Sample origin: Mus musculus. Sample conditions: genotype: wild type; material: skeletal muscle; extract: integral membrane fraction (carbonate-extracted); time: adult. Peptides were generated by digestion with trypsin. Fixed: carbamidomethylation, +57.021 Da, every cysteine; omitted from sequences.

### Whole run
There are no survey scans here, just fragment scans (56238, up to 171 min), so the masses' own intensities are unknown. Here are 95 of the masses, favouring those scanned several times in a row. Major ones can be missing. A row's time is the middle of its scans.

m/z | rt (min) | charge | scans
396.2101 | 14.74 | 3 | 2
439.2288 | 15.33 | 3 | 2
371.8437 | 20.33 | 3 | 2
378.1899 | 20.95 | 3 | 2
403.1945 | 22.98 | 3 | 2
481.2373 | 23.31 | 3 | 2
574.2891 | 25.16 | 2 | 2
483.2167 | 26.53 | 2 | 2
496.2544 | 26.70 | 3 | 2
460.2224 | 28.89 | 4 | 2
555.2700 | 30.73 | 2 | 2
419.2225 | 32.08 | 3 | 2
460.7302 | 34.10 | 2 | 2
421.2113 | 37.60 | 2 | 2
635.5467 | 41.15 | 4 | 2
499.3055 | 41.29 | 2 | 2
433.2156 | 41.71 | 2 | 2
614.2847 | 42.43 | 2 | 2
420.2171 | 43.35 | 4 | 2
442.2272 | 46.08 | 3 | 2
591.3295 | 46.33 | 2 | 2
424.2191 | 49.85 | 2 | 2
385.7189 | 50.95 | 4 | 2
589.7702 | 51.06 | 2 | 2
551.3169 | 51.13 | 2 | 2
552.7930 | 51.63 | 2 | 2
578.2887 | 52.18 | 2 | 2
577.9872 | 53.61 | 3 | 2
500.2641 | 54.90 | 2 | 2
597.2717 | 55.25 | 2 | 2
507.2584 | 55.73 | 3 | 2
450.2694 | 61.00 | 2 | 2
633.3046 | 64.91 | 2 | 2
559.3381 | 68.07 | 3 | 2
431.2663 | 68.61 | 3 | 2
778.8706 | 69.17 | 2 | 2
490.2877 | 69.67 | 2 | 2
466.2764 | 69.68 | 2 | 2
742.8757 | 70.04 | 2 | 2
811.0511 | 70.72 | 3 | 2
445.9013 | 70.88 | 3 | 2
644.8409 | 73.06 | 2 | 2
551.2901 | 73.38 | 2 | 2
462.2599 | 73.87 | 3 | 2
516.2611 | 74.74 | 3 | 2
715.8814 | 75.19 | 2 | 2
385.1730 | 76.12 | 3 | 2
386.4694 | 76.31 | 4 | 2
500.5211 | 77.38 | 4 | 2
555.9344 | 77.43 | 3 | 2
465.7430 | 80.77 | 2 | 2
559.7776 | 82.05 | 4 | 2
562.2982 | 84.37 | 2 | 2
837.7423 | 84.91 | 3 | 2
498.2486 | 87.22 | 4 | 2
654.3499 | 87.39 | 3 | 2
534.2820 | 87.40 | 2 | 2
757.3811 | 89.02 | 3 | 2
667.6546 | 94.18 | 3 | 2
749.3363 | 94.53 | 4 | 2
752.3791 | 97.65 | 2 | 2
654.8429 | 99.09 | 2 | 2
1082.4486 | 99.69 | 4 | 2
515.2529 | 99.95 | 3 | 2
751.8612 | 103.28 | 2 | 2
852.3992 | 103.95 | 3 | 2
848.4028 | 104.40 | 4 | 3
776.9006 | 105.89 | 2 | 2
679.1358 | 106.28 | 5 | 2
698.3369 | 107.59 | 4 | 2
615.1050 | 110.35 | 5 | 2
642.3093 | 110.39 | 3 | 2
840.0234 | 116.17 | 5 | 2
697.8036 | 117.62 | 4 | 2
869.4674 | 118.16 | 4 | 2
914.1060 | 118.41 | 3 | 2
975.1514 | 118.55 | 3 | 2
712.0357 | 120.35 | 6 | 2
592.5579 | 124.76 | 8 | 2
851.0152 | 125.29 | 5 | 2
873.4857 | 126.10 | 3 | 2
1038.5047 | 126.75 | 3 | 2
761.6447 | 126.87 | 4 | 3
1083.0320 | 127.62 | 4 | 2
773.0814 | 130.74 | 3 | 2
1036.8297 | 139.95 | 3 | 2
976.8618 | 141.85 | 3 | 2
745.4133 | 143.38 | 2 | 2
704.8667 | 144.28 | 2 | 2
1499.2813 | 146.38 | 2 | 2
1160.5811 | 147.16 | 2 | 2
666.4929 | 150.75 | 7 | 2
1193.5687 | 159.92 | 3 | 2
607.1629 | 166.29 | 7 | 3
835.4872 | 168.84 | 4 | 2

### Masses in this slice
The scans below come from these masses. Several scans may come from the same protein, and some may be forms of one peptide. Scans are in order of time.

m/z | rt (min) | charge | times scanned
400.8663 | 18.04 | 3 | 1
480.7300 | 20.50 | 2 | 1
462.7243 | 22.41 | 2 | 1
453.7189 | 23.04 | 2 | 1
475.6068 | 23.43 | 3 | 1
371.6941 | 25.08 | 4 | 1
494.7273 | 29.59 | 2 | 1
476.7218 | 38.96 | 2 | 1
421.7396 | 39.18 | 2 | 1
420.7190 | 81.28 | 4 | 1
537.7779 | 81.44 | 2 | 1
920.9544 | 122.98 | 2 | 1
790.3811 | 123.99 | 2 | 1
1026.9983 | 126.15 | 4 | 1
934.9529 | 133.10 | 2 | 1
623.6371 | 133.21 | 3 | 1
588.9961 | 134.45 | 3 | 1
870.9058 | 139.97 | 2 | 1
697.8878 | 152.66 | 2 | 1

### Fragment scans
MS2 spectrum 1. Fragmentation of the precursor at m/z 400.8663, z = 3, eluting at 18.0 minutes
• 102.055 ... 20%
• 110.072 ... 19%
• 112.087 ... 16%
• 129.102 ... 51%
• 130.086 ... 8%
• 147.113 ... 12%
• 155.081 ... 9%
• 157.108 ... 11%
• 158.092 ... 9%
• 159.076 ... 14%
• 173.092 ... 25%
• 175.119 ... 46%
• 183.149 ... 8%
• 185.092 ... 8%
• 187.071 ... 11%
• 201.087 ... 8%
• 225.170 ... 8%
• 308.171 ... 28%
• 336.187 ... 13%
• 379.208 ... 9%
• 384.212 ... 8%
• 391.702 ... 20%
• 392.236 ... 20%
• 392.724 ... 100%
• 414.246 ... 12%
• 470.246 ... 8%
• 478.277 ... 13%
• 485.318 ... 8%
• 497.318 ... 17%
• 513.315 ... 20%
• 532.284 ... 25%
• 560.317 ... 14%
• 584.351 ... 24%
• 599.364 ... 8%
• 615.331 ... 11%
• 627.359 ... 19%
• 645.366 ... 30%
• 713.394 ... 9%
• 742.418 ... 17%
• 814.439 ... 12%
Top candidate: AEGETESPRPK
How sure: very strong
Assigned peaks: 102.055 -> Imm-E | 112.087 -> Imm-R-NH3 | 129.102 -> y(1)-H2O | 130.086 -> y(1)-NH3 | 147.113 -> y(1) | 173.092 -> a(2) | 201.087 -> b(2) | 497.318 -> y(4) | 584.351 -> y(5) | 713.394 -> y(6) | 814.439 -> y(7)
Another precursor seems to contribute: RISGVNR, charge 2, m/z 401.24; its peaks: 175.119 -> y(1) | 414.246 -> b(4) | 513.315 -> b(5) | 532.284 -> y(5) | 627.359 -> b(6) | 645.366 -> y(6)

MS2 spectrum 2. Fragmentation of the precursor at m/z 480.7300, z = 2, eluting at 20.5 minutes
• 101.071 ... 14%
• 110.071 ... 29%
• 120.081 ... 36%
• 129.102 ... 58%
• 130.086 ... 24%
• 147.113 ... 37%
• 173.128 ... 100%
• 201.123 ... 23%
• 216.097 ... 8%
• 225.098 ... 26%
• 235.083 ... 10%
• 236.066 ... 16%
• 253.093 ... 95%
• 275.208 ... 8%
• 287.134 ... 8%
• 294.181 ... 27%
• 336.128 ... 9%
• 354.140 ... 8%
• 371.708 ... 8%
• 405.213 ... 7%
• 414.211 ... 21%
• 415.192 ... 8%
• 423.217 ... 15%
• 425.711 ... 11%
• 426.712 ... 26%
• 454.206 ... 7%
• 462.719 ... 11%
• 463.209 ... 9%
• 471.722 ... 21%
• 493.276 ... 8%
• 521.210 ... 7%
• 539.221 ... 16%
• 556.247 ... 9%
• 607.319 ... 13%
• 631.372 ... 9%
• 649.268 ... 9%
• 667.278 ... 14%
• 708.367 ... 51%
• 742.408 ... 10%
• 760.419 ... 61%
Top candidate: DHTNAQFK
How sure: very strong
Assigned peaks: 101.071 -> Imm-Q | 110.071 -> Imm-H | 120.081 -> Imm-F | 129.102 -> y(1)-H2O | 130.086 -> y(1)-NH3 | 147.113 -> y(1) | 216.097 -> int. TN | 225.098 -> a(2) | 235.083 -> b(2)-H2O | 253.093 -> b(2) | 287.134 -> int. TNA | 294.181 -> y(2) | 336.128 -> b(3)-H2O | 354.140 -> b(3) | 405.213 -> y(3)-NH3 | 414.211 -> y(7)-H2O 2+ | 415.192 -> int. TNAQ | 423.217 -> y(7) 2+ | 471.722 -> prec-H2O 2+ | 493.276 -> y(4) | 521.210 -> b(5)-H2O | 539.221 -> b(5) | 607.319 -> y(5) | 649.268 -> b(6)-H2O | 667.278 -> b(6) | 708.367 -> y(6)

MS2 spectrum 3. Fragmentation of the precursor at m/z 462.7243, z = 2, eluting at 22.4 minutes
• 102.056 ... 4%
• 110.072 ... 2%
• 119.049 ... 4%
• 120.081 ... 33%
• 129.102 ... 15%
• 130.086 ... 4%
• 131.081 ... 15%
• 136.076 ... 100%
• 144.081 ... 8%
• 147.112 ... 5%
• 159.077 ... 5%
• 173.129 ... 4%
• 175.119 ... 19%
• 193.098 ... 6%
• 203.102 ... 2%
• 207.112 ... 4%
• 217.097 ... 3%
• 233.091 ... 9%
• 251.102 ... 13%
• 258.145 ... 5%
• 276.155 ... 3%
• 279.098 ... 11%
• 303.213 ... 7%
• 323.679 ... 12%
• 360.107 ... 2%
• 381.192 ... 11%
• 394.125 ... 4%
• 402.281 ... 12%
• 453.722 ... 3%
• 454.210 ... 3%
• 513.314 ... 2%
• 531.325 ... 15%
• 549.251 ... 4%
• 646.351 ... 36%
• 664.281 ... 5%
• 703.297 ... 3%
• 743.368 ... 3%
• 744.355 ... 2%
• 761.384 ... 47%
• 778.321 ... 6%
Top candidate: YDDEVKR
How sure: very strong
Assigned peaks: 102.056 -> Imm-E | 136.076 -> Imm-Y | 175.119 -> y(1) | 251.102 -> a(2) | 279.098 -> b(2) | 303.213 -> y(2) | 323.679 -> y(5) 2+ | 381.192 -> y(6) 2+ | 394.125 -> b(3) | 402.281 -> y(3) | 453.722 -> prec-H2O 2+ | 454.210 -> prec-NH3 2+ | 513.314 -> y(4)-H2O | 531.325 -> y(4) | 646.351 -> y(5) | 743.368 -> y(6)-H2O | 744.355 -> y(6)-NH3 | 761.384 -> y(6)

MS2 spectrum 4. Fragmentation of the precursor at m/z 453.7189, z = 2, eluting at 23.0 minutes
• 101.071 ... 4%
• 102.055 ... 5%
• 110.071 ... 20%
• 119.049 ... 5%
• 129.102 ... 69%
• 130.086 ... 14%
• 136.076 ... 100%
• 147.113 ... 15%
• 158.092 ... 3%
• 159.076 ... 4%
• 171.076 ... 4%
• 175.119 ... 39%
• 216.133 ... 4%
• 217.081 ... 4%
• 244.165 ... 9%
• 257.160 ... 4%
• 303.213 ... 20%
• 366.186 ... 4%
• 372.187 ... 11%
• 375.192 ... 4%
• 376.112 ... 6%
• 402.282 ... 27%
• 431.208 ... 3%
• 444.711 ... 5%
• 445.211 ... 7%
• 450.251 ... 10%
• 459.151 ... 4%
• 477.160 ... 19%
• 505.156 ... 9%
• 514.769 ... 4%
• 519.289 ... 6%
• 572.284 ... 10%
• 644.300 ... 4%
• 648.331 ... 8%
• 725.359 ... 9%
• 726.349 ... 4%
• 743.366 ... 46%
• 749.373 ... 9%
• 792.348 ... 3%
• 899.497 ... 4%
Top candidate: YD(-18.01)DEVKR
How sure: very weak
Close rivals: YDD(-18.01)EVKR, very weak; YDDE(-18.01)VKR, very weak
Same sequence; the site is what is uncertain.
Assigned peaks, assuming the first: 102.055 -> Imm-E | 136.076 -> Imm-Y | 158.092 -> y(1)-NH3 | 175.119 -> y(1) | 257.160 -> y(4)-H2O 2+ | 303.213 -> y(2) | 372.187 -> y(6) 2+ | 376.112 -> b(3) | 402.282 -> y(3) | 444.711 -> prec-H2O 2+ | 477.160 -> a(4) | 505.156 -> b(4) | 725.359 -> y(6)-H2O | 743.366 -> y(6)

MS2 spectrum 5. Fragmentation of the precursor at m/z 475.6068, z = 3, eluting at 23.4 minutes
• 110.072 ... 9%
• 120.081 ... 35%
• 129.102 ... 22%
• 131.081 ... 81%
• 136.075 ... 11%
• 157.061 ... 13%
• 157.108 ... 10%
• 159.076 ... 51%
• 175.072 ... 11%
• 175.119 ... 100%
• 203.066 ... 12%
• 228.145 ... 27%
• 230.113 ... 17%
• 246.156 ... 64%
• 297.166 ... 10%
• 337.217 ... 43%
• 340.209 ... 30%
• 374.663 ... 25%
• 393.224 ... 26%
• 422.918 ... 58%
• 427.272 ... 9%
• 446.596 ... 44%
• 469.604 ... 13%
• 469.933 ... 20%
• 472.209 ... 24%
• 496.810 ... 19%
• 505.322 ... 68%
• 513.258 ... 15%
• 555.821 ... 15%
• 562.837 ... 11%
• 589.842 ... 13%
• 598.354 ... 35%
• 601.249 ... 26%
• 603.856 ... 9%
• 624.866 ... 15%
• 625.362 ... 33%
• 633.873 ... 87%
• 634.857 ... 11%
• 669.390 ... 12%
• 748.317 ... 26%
Top candidate: SAAADKRPTVRPR
How sure: very strong
Assigned peaks: 131.081 -> a(2) | 157.108 -> y(1)-H2O | 159.076 -> b(2) | 175.119 -> y(1) | 230.113 -> b(3) | 422.918 -> y(11) 3+ | 446.596 -> y(12) 3+ | 469.604 -> prec-H2O 3+ | 469.933 -> prec-NH3 3+ | 496.810 -> y(8)-NH3 2+ | 505.322 -> y(8) 2+ | 562.837 -> y(9) 2+ | 589.842 -> y(10)-NH3 2+ | 598.354 -> y(10) 2+ | 624.866 -> y(11)-H2O 2+ | 625.362 -> y(11)-NH3 2+ | 633.873 -> y(11) 2+ | 669.390 -> y(12) 2+

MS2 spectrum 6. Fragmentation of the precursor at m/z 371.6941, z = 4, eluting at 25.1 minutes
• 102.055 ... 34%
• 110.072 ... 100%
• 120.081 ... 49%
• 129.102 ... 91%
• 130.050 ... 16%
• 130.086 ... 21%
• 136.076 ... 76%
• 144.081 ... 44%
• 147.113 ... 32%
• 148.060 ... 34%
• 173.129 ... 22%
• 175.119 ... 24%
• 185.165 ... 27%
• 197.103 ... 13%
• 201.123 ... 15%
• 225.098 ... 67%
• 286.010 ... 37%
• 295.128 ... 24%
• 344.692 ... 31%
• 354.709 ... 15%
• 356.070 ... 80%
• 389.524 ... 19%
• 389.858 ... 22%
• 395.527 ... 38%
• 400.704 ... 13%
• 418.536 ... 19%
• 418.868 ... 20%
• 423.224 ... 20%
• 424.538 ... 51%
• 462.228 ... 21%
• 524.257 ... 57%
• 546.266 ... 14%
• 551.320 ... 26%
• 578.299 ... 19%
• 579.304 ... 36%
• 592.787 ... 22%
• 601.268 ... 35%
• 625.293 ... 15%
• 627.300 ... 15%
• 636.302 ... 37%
Top candidate: VLSHTEEHKKFE
How sure: very strong
Assigned peaks: 102.055 -> Imm-E | 110.072 -> Imm-H | 120.081 -> Imm-F | 130.050 -> y(1)-H2O | 148.060 -> y(1) | 173.129 -> int. LS-CO | 185.165 -> a(2) | 197.103 -> int. SH-CO | 201.123 -> int. LS | 225.098 -> int. SH | 295.128 -> y(2) | 344.692 -> y(5) 2+ | 395.527 -> y(9) 3+ | 400.704 -> y(6)-NH3 2+ | 423.224 -> y(3) | 424.538 -> y(10) 3+ | 462.228 -> y(11) 3+ | 524.257 -> y(8) 2+ | 551.320 -> y(4) | 592.787 -> y(9) 2+ | 627.300 -> y(10)-H2O 2+ | 636.302 -> y(10) 2+

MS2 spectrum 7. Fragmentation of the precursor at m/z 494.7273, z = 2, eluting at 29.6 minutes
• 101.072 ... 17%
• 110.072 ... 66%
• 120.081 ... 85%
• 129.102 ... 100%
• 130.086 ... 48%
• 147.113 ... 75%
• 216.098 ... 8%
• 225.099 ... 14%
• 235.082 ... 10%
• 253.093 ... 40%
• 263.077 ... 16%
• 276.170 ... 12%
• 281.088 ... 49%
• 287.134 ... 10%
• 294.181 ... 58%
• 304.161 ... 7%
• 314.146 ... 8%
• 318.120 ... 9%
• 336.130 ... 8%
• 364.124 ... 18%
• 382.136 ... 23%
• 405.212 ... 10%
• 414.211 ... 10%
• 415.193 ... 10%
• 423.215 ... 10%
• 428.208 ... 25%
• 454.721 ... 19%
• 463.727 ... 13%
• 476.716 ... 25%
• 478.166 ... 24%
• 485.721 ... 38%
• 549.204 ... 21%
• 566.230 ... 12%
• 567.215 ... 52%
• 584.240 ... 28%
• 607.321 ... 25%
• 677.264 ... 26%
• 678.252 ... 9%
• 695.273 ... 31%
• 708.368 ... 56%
Compared with scan 2, the neutral mass is about 27.99 Da heavier. Recurring here: that scan's y(1), y(2), y(5), y(6) and y(7) 2+. Shifted by that mass: that scan's b(2) to 281.088, b(3) to 382.136, b(5) to 567.215, b(6) to 695.273.
Top candidate: (+27.99)-DHTNAQFK
How sure: strong
Assigned peaks: 101.072 -> Imm-Q | 110.072 -> Imm-H | 120.081 -> Imm-F | 129.102 -> y(1)-H2O | 130.086 -> y(1)-NH3 | 147.113 -> y(1) | 216.098 -> int. TN | 253.093 -> a(2) | 263.077 -> b(2)-H2O | 276.170 -> y(2)-H2O | 281.088 -> b(2) | 287.134 -> int. TNA | 294.181 -> y(2) | 304.161 -> y(5) 2+ | 314.146 -> int. NAQ | 364.124 -> b(3)-H2O | 382.136 -> b(3) | 405.212 -> y(3)-NH3 | 414.211 -> y(7)-H2O 2+ | 415.193 -> int. TNAQ | 423.215 -> y(7) 2+ | 478.166 -> b(4)-H2O | 485.721 -> prec-H2O 2+ | 549.204 -> b(5)-H2O | 567.215 -> b(5) | 607.321 -> y(5) | 677.264 -> b(6)-H2O | 678.252 -> b(6)-NH3 | 695.273 -> b(6) | 708.368 -> y(6)

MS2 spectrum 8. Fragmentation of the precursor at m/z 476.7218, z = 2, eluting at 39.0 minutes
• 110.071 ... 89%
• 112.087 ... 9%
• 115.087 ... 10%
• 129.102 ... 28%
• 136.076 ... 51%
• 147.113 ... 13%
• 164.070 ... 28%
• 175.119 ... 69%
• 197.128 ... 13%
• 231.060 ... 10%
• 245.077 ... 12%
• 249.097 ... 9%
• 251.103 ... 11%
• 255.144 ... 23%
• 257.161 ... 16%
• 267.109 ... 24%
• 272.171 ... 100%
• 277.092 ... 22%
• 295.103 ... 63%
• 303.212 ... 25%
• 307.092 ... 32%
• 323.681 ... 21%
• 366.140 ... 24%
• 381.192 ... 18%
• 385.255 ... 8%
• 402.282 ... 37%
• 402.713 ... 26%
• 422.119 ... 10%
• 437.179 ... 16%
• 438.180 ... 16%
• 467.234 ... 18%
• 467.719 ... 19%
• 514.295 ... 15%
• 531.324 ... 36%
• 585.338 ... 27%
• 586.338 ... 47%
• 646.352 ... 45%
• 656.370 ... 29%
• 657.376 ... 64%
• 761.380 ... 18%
Compared with scan 3, this peptide measures about 27.99 Da heavier. Recurring here: scan 3's y(1), y(2), y(3), y(4), y(5), y(5) 2+, y(6) and y(6) 2+. Moved by the same mass: scan 3's b(2) to 307.092, b(3) to 422.119.
Top candidate: (+27.99)-YDDEVKR
How sure: strong
Assigned peaks: 112.087 -> Imm-R-NH3 | 136.076 -> Imm-Y | 164.070 -> a(1) | 175.119 -> y(1) | 257.161 -> y(4)-H2O 2+ | 303.212 -> y(2) | 307.092 -> b(2) | 323.681 -> y(5) 2+ | 381.192 -> y(6) 2+ | 385.255 -> y(3)-NH3 | 402.282 -> y(3) | 422.119 -> b(3) | 467.719 -> prec-H2O 2+ | 514.295 -> y(4)-NH3 | 531.324 -> y(4) | 646.352 -> y(5) | 761.380 -> y(6)

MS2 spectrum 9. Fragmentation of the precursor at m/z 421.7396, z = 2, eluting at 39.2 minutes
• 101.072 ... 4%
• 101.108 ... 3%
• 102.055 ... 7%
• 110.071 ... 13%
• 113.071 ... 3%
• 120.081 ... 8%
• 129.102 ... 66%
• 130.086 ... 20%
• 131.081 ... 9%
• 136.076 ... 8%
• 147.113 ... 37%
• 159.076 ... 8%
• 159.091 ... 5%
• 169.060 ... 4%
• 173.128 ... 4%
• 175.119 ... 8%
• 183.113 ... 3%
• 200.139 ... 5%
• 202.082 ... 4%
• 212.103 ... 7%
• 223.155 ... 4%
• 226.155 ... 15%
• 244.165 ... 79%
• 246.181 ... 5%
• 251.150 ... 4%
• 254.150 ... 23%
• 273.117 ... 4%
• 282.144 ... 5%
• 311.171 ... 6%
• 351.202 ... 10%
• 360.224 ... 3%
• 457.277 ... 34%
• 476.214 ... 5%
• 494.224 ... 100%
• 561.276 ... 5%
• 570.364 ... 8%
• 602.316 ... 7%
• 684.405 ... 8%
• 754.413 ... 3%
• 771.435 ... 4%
Top candidate: ASNLPNVK
How sure: very strong
Assigned peaks: 101.108 -> Imm-K | 129.102 -> y(1)-H2O | 130.086 -> y(1)-NH3 | 131.081 -> a(2) | 147.113 -> y(1) | 159.076 -> b(2) | 246.181 -> y(2) | 273.117 -> b(3) | 311.171 -> int. PNV | 360.224 -> y(3) | 457.277 -> y(4) | 570.364 -> y(5) | 684.405 -> y(6) | 754.413 -> y(7)-NH3 | 771.435 -> y(7)

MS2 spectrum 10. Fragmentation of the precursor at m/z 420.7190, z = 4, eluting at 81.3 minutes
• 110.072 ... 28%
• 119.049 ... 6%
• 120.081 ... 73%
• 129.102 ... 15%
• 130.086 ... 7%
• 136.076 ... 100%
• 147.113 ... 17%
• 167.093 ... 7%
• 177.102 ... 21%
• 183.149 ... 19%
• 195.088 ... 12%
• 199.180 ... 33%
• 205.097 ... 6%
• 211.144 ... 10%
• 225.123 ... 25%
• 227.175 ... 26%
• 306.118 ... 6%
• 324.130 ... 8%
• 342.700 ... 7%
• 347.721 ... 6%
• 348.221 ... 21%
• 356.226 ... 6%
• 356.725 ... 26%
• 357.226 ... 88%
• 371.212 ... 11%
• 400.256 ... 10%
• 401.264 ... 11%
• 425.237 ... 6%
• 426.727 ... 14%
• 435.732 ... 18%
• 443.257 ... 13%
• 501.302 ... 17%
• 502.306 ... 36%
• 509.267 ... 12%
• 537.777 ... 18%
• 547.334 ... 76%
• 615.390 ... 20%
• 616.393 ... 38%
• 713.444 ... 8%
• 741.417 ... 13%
Top candidate: ILTDYGFEGHPFRK
How sure: very strong
Assigned peaks: 110.072 -> Imm-H | 120.081 -> Imm-F | 129.102 -> y(1)-H2O | 130.086 -> y(1)-NH3 | 136.076 -> Imm-Y | 147.113 -> y(1) | 167.093 -> int. GH-CO | 177.102 -> int. GF-CO | 195.088 -> int. GH | 199.180 -> a(2) | 205.097 -> int. GF | 227.175 -> b(2) | 306.118 -> int. EGH-H2O | 324.130 -> int. EGH | 342.700 -> y(5) 2+ | 371.212 -> y(6) 2+ | 425.237 -> b(4)-H2O | 426.727 -> y(7)-H2O 2+ | 435.732 -> y(7) 2+ | 509.267 -> y(8) 2+ | 537.777 -> y(9) 2+ | 547.334 -> y(4) | 741.417 -> y(6)

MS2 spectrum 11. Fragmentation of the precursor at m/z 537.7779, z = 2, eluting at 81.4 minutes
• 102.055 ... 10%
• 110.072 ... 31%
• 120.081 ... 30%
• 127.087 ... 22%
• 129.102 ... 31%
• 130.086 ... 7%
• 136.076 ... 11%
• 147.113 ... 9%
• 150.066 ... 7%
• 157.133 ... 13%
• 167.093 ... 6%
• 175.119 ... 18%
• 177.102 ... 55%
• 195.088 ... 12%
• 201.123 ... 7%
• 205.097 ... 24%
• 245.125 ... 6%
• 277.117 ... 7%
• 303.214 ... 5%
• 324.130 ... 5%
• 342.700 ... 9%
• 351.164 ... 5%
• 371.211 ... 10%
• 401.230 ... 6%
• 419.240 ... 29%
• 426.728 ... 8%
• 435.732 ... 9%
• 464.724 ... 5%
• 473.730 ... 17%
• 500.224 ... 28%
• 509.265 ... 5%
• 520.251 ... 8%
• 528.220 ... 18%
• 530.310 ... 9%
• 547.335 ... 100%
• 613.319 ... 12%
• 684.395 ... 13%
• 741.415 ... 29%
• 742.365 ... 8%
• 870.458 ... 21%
Compared with scan 10, this peptide measures about 605.31 Da lighter. The peaks in common include that scan's y(1), y(4), y(5) 2+, y(6), y(6) 2+, y(7) 2+ and y(8) 2+.
Top candidate: GFEGHPFRK
How sure: very strong
Assigned peaks: 102.055 -> Imm-E | 110.072 -> Imm-H | 120.081 -> Imm-F | 129.102 -> y(1)-H2O | 130.086 -> y(1)-NH3 | 147.113 -> y(1) | 167.093 -> int. GH-CO | 177.102 -> a(2) | 195.088 -> int. GH | 205.097 -> b(2) | 277.117 -> int. FE | 303.214 -> y(2) | 324.130 -> int. EGH | 342.700 -> y(5) 2+ | 371.211 -> y(6) 2+ | 401.230 -> int. PFR | 426.728 -> y(7)-H2O 2+ | 435.732 -> y(7) 2+ | 464.724 -> b(8) 2+ | 500.224 -> a(5) | 509.265 -> y(8) 2+ | 528.220 -> b(5) | 530.310 -> y(4)-NH3 | 547.335 -> y(4) | 684.395 -> y(5) | 741.415 -> y(6) | 870.458 -> y(7)

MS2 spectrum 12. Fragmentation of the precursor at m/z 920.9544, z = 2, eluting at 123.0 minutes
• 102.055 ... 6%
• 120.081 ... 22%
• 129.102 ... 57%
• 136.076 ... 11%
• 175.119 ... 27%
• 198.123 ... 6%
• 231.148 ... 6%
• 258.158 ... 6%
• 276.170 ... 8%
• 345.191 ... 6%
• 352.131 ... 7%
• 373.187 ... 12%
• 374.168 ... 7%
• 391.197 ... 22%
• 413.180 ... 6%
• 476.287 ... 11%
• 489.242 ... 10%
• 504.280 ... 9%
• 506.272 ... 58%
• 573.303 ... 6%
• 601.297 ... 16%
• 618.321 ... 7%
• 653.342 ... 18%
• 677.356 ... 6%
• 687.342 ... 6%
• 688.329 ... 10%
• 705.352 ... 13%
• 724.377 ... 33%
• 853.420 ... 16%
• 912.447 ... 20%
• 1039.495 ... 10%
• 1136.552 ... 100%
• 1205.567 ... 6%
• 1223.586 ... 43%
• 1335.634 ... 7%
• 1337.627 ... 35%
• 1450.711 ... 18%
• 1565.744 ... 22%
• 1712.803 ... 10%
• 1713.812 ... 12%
Top candidate: KFDLNSPWEAFPAYR
How sure: very strong
Assigned peaks: 102.055 -> Imm-E | 120.081 -> Imm-F | 136.076 -> Imm-Y | 175.119 -> y(1) | 258.158 -> b(2)-H2O | 276.170 -> b(2) | 373.187 -> b(3)-H2O | 374.168 -> b(3)-NH3 | 391.197 -> b(3) | 413.180 -> int. PWE | 476.287 -> a(4) | 489.242 -> y(4)-NH3 | 504.280 -> b(4) | 506.272 -> y(4) | 601.297 -> b(5)-NH3 | 618.321 -> b(5) | 653.342 -> y(5) | 677.356 -> a(6) | 687.342 -> b(6)-H2O | 688.329 -> b(6)-NH3 | 705.352 -> b(6) | 724.377 -> y(6) | 853.420 -> y(7) | 912.447 -> prec-NH3 2+ | 1039.495 -> y(8) | 1136.552 -> y(9) | 1205.567 -> y(10)-H2O | 1223.586 -> y(10) | 1335.634 -> b(11) | 1337.627 -> y(11) | 1450.711 -> y(12) | 1565.744 -> y(13) | 1712.803 -> y(14) | 1713.812 -> y(14) isotope

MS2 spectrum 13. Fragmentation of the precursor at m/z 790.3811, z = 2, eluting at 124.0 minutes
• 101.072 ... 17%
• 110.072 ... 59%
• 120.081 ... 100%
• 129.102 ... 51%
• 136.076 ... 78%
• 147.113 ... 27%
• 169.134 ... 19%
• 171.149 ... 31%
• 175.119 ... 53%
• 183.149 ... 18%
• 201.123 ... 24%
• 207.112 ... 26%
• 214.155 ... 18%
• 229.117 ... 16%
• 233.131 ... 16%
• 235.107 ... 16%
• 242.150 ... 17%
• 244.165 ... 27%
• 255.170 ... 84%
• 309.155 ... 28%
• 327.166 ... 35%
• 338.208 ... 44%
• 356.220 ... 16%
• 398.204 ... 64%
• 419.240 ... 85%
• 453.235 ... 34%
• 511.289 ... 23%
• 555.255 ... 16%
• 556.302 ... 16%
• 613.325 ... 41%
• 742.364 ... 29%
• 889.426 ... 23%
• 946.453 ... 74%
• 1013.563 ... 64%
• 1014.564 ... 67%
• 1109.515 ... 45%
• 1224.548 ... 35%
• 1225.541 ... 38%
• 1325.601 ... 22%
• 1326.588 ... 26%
Top candidate: (+27.99)-ILTDYGFEGHPFR
How sure: strong
Assigned peaks: 110.072 -> Imm-H | 120.081 -> Imm-F | 136.076 -> Imm-Y | 175.119 -> y(1) | 255.170 -> b(2) | 338.208 -> b(3)-H2O | 356.220 -> b(3) | 419.240 -> y(3) | 453.235 -> b(4)-H2O | 555.255 -> y(9) 2+ | 556.302 -> y(4) | 613.325 -> y(5) | 742.364 -> y(6) | 889.426 -> y(7) | 946.453 -> y(8) | 1109.515 -> y(9) | 1224.548 -> y(10) | 1225.541 -> y(10) isotope | 1325.601 -> y(11)

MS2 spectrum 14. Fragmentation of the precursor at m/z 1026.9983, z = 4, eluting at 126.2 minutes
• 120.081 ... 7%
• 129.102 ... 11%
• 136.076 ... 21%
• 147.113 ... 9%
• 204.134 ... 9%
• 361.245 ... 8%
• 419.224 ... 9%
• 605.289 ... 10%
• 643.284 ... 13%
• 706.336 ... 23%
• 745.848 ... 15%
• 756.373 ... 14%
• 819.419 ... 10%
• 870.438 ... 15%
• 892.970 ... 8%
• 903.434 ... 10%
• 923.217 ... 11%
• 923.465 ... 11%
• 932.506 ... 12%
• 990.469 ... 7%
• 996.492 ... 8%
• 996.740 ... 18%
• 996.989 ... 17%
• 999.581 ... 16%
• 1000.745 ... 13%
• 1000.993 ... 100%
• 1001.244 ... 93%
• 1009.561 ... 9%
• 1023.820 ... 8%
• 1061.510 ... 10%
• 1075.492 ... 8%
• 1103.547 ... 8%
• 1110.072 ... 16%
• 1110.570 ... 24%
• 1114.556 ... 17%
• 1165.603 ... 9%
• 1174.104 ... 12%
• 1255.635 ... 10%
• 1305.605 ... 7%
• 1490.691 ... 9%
Top candidate: no confident match

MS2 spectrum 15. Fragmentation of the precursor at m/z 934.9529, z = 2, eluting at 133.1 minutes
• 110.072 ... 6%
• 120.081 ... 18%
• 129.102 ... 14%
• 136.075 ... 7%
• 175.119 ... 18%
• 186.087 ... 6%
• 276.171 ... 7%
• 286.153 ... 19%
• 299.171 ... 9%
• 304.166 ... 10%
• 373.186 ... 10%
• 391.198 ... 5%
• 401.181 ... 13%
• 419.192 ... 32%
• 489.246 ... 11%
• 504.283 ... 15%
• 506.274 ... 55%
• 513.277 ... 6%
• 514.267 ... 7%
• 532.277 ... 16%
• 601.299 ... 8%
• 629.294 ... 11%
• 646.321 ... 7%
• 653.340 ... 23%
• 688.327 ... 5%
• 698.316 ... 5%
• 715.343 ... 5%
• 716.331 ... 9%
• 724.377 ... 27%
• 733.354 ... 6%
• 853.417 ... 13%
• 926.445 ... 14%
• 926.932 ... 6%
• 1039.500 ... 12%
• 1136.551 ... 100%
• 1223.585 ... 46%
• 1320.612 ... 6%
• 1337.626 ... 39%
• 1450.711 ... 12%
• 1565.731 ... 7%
Relative to scan 12, this peptide measures about 28.00 Da heavier. Recurring here: that scan's y(6), y(7), y(8), y(9), y(10), y(11), y(12) and y(13). Moved by the same mass: that scan's b(2) to 304.166, b(3) to 419.192, b(4) to 532.277, b(5) to 646.321, b(6) to 733.354.
Top candidate: (+27.99)-KFDLNSPWEAFPAYR
How sure: moderate
Close rivals: K(+27.99)FDLNSPWEAFPAYR, very weak
Same sequence; the site is what is uncertain.
Assigned peaks, assuming the first: 120.081 -> Imm-F | 129.102 -> a(1) | 136.075 -> Imm-Y | 175.119 -> y(1) | 276.171 -> a(2) | 286.153 -> b(2)-H2O | 304.166 -> b(2) | 391.198 -> a(3) | 401.181 -> b(3)-H2O | 419.192 -> b(3) | 489.246 -> y(4)-NH3 | 504.283 -> a(4) | 506.274 -> y(4) | 514.267 -> b(4)-H2O | 532.277 -> b(4) | 629.294 -> b(5)-NH3 | 646.321 -> b(5) | 653.340 -> y(5) | 715.343 -> b(6)-H2O | 716.331 -> b(6)-NH3 | 724.377 -> y(6) | 733.354 -> b(6) | 853.417 -> y(7) | 926.445 -> prec-NH3 2+ | 1039.500 -> y(8) | 1136.551 -> y(9) | 1223.585 -> y(10) | 1320.612 -> y(11)-NH3 | 1337.626 -> y(11) | 1450.711 -> y(12) | 1565.731 -> y(13)

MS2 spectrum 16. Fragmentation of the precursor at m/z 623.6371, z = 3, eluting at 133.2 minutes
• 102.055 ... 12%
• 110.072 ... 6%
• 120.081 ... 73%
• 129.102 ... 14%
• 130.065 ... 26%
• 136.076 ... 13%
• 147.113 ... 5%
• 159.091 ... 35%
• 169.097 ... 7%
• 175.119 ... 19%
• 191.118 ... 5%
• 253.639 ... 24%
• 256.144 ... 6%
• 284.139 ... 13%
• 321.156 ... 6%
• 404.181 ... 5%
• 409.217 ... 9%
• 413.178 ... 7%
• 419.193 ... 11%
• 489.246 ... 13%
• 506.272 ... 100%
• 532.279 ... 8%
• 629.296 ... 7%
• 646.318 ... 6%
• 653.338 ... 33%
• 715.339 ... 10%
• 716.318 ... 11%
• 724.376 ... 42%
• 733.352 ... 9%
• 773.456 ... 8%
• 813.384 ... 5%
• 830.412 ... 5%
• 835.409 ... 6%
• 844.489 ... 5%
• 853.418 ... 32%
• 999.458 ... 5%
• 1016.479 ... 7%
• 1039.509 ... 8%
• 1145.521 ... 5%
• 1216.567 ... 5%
Top candidate: (+27.99)-KFDLNSPWEAFPAYR
How sure: very weak
Assigned peaks: 102.055 -> Imm-E | 120.081 -> Imm-F | 129.102 -> a(1) | 136.076 -> Imm-Y | 159.091 -> Imm-W | 169.097 -> int. PA | 175.119 -> y(1) | 253.639 -> y(4) 2+ | 256.144 -> int. PW-CO | 284.139 -> int. PW | 321.156 -> y(2)-NH3 | 409.217 -> y(3) | 419.193 -> b(3) | 489.246 -> y(4)-NH3 | 506.272 -> y(4) | 532.279 -> b(4) | 629.296 -> b(5)-NH3 | 646.318 -> b(5) | 653.338 -> y(5) | 715.339 -> b(6)-H2O | 716.318 -> b(6)-NH3 | 724.376 -> y(6) | 733.352 -> b(6) | 813.384 -> b(7)-NH3 | 830.412 -> b(7) | 835.409 -> y(7)-H2O | 853.418 -> y(7) | 999.458 -> b(8)-NH3 | 1016.479 -> b(8) | 1039.509 -> y(8) | 1145.521 -> b(9) | 1216.567 -> b(10)

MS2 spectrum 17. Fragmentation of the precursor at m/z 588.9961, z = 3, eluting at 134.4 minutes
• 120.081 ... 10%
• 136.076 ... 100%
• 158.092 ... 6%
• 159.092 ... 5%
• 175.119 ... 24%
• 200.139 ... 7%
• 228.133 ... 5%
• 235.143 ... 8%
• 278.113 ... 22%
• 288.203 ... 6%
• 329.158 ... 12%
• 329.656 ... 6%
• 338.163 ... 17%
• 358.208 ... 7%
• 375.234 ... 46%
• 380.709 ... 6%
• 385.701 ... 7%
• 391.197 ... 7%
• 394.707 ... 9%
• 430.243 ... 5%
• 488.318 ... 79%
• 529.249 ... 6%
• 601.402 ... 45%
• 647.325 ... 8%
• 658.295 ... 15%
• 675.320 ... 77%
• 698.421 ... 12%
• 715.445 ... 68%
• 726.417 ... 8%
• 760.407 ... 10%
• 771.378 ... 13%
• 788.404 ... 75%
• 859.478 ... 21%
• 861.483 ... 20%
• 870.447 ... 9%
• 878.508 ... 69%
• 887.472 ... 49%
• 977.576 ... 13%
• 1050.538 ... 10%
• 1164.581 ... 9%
Top candidate: QNRFEIVYNLLSLR
How sure: very strong
Assigned peaks: 120.081 -> Imm-F | 136.076 -> Imm-Y | 158.092 -> y(1)-NH3 | 175.119 -> y(1) | 200.139 -> int. NL-CO | 228.133 -> int. NL | 278.113 -> int. YN | 288.203 -> y(2) | 329.158 -> b(5)-H2O 2+ | 338.163 -> b(5) 2+ | 358.208 -> y(3)-NH3 | 375.234 -> y(3) | 385.701 -> b(6)-H2O 2+ | 391.197 -> int. YNL | 394.707 -> b(6) 2+ | 488.318 -> y(4) | 529.249 -> b(4)-NH3 | 601.402 -> y(5) | 647.325 -> a(5) | 658.295 -> b(5)-NH3 | 675.320 -> b(5) | 698.421 -> y(6)-NH3 | 715.445 -> y(6) | 760.407 -> a(6) | 771.378 -> b(6)-NH3 | 788.404 -> b(6) | 859.478 -> a(7) | 861.483 -> y(7)-NH3 | 870.447 -> b(7)-NH3 | 878.508 -> y(7) | 887.472 -> b(7) | 977.576 -> y(8) | 1050.538 -> b(8) | 1164.581 -> b(9)

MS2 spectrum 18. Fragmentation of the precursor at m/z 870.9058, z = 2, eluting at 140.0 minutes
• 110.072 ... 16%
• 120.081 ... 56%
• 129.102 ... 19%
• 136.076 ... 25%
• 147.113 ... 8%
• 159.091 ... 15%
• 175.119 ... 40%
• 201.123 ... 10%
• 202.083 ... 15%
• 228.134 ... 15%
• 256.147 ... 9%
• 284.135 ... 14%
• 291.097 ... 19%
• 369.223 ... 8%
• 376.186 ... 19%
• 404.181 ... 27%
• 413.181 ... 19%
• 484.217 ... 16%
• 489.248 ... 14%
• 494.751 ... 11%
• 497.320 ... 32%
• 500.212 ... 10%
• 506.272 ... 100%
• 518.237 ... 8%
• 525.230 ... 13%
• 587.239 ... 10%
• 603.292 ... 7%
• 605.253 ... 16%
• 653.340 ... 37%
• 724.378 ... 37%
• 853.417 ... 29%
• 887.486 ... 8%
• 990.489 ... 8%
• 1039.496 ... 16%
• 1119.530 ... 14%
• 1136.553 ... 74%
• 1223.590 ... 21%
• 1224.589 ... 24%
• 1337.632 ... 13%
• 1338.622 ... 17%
Relative to scan 12, this peptide measures about 100.10 Da lighter. The peaks in common include scan 12's y(4), y(5), y(6), y(7), y(8), y(9), y(10) and y(11). Shifted by that mass: that scan's b(3) to 291.097 (b(2) here), b(4) to 404.181 (b(3) here), b(6) to 605.253 (b(5) here).
Top candidate: (+27.99)-FDLNSPWEAFPAYR
How sure: strong
Assigned peaks: 120.081 -> Imm-F | 136.076 -> Imm-Y | 159.091 -> Imm-W | 175.119 -> y(1) | 202.083 -> int. NS | 228.134 -> int. LN | 291.097 -> b(2) | 376.186 -> a(3) | 404.181 -> b(3) | 413.181 -> int. PWE | 484.217 -> int. PWEA | 489.248 -> y(4)-NH3 | 500.212 -> b(4)-H2O | 506.272 -> y(4) | 587.239 -> b(5)-H2O | 603.292 -> y(10)-H2O 2+ | 605.253 -> b(5) | 653.340 -> y(5) | 724.378 -> y(6) | 853.417 -> y(7) | 1039.496 -> y(8) | 1119.530 -> y(9)-NH3 | 1136.553 -> y(9) | 1223.590 -> y(10) | 1224.589 -> y(10) isotope | 1337.632 -> y(11)

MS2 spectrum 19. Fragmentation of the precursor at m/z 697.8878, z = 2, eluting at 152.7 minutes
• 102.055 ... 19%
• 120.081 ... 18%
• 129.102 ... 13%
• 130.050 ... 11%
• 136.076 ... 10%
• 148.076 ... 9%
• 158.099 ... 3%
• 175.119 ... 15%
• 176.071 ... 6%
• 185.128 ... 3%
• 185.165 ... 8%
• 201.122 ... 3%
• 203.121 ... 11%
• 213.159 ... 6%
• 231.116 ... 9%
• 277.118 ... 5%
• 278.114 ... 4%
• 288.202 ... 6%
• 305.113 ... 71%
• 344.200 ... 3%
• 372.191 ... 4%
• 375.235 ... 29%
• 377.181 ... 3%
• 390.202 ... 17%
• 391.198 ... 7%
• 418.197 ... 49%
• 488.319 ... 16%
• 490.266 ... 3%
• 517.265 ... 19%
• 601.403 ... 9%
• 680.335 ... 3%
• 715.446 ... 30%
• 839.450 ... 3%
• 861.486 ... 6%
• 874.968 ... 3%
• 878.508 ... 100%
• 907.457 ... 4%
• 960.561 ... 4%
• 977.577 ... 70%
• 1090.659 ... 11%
Relative to scan 17, the neutral mass is about 370.21 Da lighter. Shared peaks include that scan's y(1), y(2), y(3), y(4), y(5), y(6), y(7) and y(8). Moved by the same mass: scan 17's b(5) to 305.113 (b(2) here), b(6) to 418.197 (b(3) here), b(7) to 517.265 (b(4) here).
Top candidate: (+27.99)-FEIVYNLLSLR
How sure: strong
Assigned peaks: 102.055 -> Imm-E | 120.081 -> Imm-F | 136.076 -> Imm-Y | 148.076 -> a(1) | 175.119 -> y(1) | 176.071 -> b(1) | 185.165 -> int. IV-CO | 201.122 -> int. LS | 213.159 -> int. IV | 277.118 -> a(2) | 278.114 -> int. YN | 288.202 -> y(2) | 305.113 -> b(2) | 375.235 -> y(3) | 377.181 -> int. VYN | 390.202 -> a(3) | 391.198 -> int. YNL | 418.197 -> b(3) | 488.319 -> y(4) | 490.266 -> int. IVYN | 517.265 -> b(4) | 601.403 -> y(5) | 715.446 -> y(6) | 861.486 -> y(7)-NH3 | 878.508 -> y(7) | 907.457 -> b(7) | 977.577 -> y(8) | 1090.659 -> y(9)

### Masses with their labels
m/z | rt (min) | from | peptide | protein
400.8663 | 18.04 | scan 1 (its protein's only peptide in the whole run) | AEGETESPRPK | Insig2 (rests on one peptide)
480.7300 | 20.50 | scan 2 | DHTNAQFK | Ndufs3
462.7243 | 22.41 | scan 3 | YDDEVKR | Ndufs3
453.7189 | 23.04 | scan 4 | YD(-18.01)DEVKR (site uncertain) | Ndufs3
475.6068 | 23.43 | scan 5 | SAAADKRPTVRPR | Ndufs3
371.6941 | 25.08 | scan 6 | VLSHTEEHKKFE | Hacd2
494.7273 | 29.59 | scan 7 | (+27.99)-DHTNAQFK | Ndufs3
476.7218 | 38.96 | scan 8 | (+27.99)-YDDEVKR | Ndufs3
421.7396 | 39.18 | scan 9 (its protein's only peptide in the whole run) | ASNLPNVK | Dysf (rests on one peptide)
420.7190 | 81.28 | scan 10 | ILTDYGFEGHPFRK | Ndufs3
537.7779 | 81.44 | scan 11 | GFEGHPFRK | Ndufs3
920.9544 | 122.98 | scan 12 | KFDLNSPWEAFPAYR | Ndufs3
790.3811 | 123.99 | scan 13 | (+27.99)-ILTDYGFEGHPFR | Ndufs3
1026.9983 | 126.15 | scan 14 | unknown | -
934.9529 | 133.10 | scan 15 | (+27.99)-KFDLNSPWEAFPAYR (site uncertain) | Ndufs3
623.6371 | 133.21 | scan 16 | (+27.99)-KFDLNSPWEAFPAYR (only a guess) | Ndufs3, if the peptide is right
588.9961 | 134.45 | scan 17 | QNRFEIVYNLLSLR | Ndufs3
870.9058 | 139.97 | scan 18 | (+27.99)-FDLNSPWEAFPAYR | Ndufs3
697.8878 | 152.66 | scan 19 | (+27.99)-FEIVYNLLSLR | Ndufs3

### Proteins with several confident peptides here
- Scans 2, 3, 4, 5, 7, 8, 10, 11, 12, 13, 15, 17, 18 and 19: 10 peptides of NADH dehydrogenase [ubiquinone] iron-sulfur protein 3, mitochondrial (Ndufs3, Q9DCT2). These scans cover residues 37-49, 101-108, 122-135, 186-199, 211-217 and 231-245 of its 263 residues. Scan 16 may belong here too.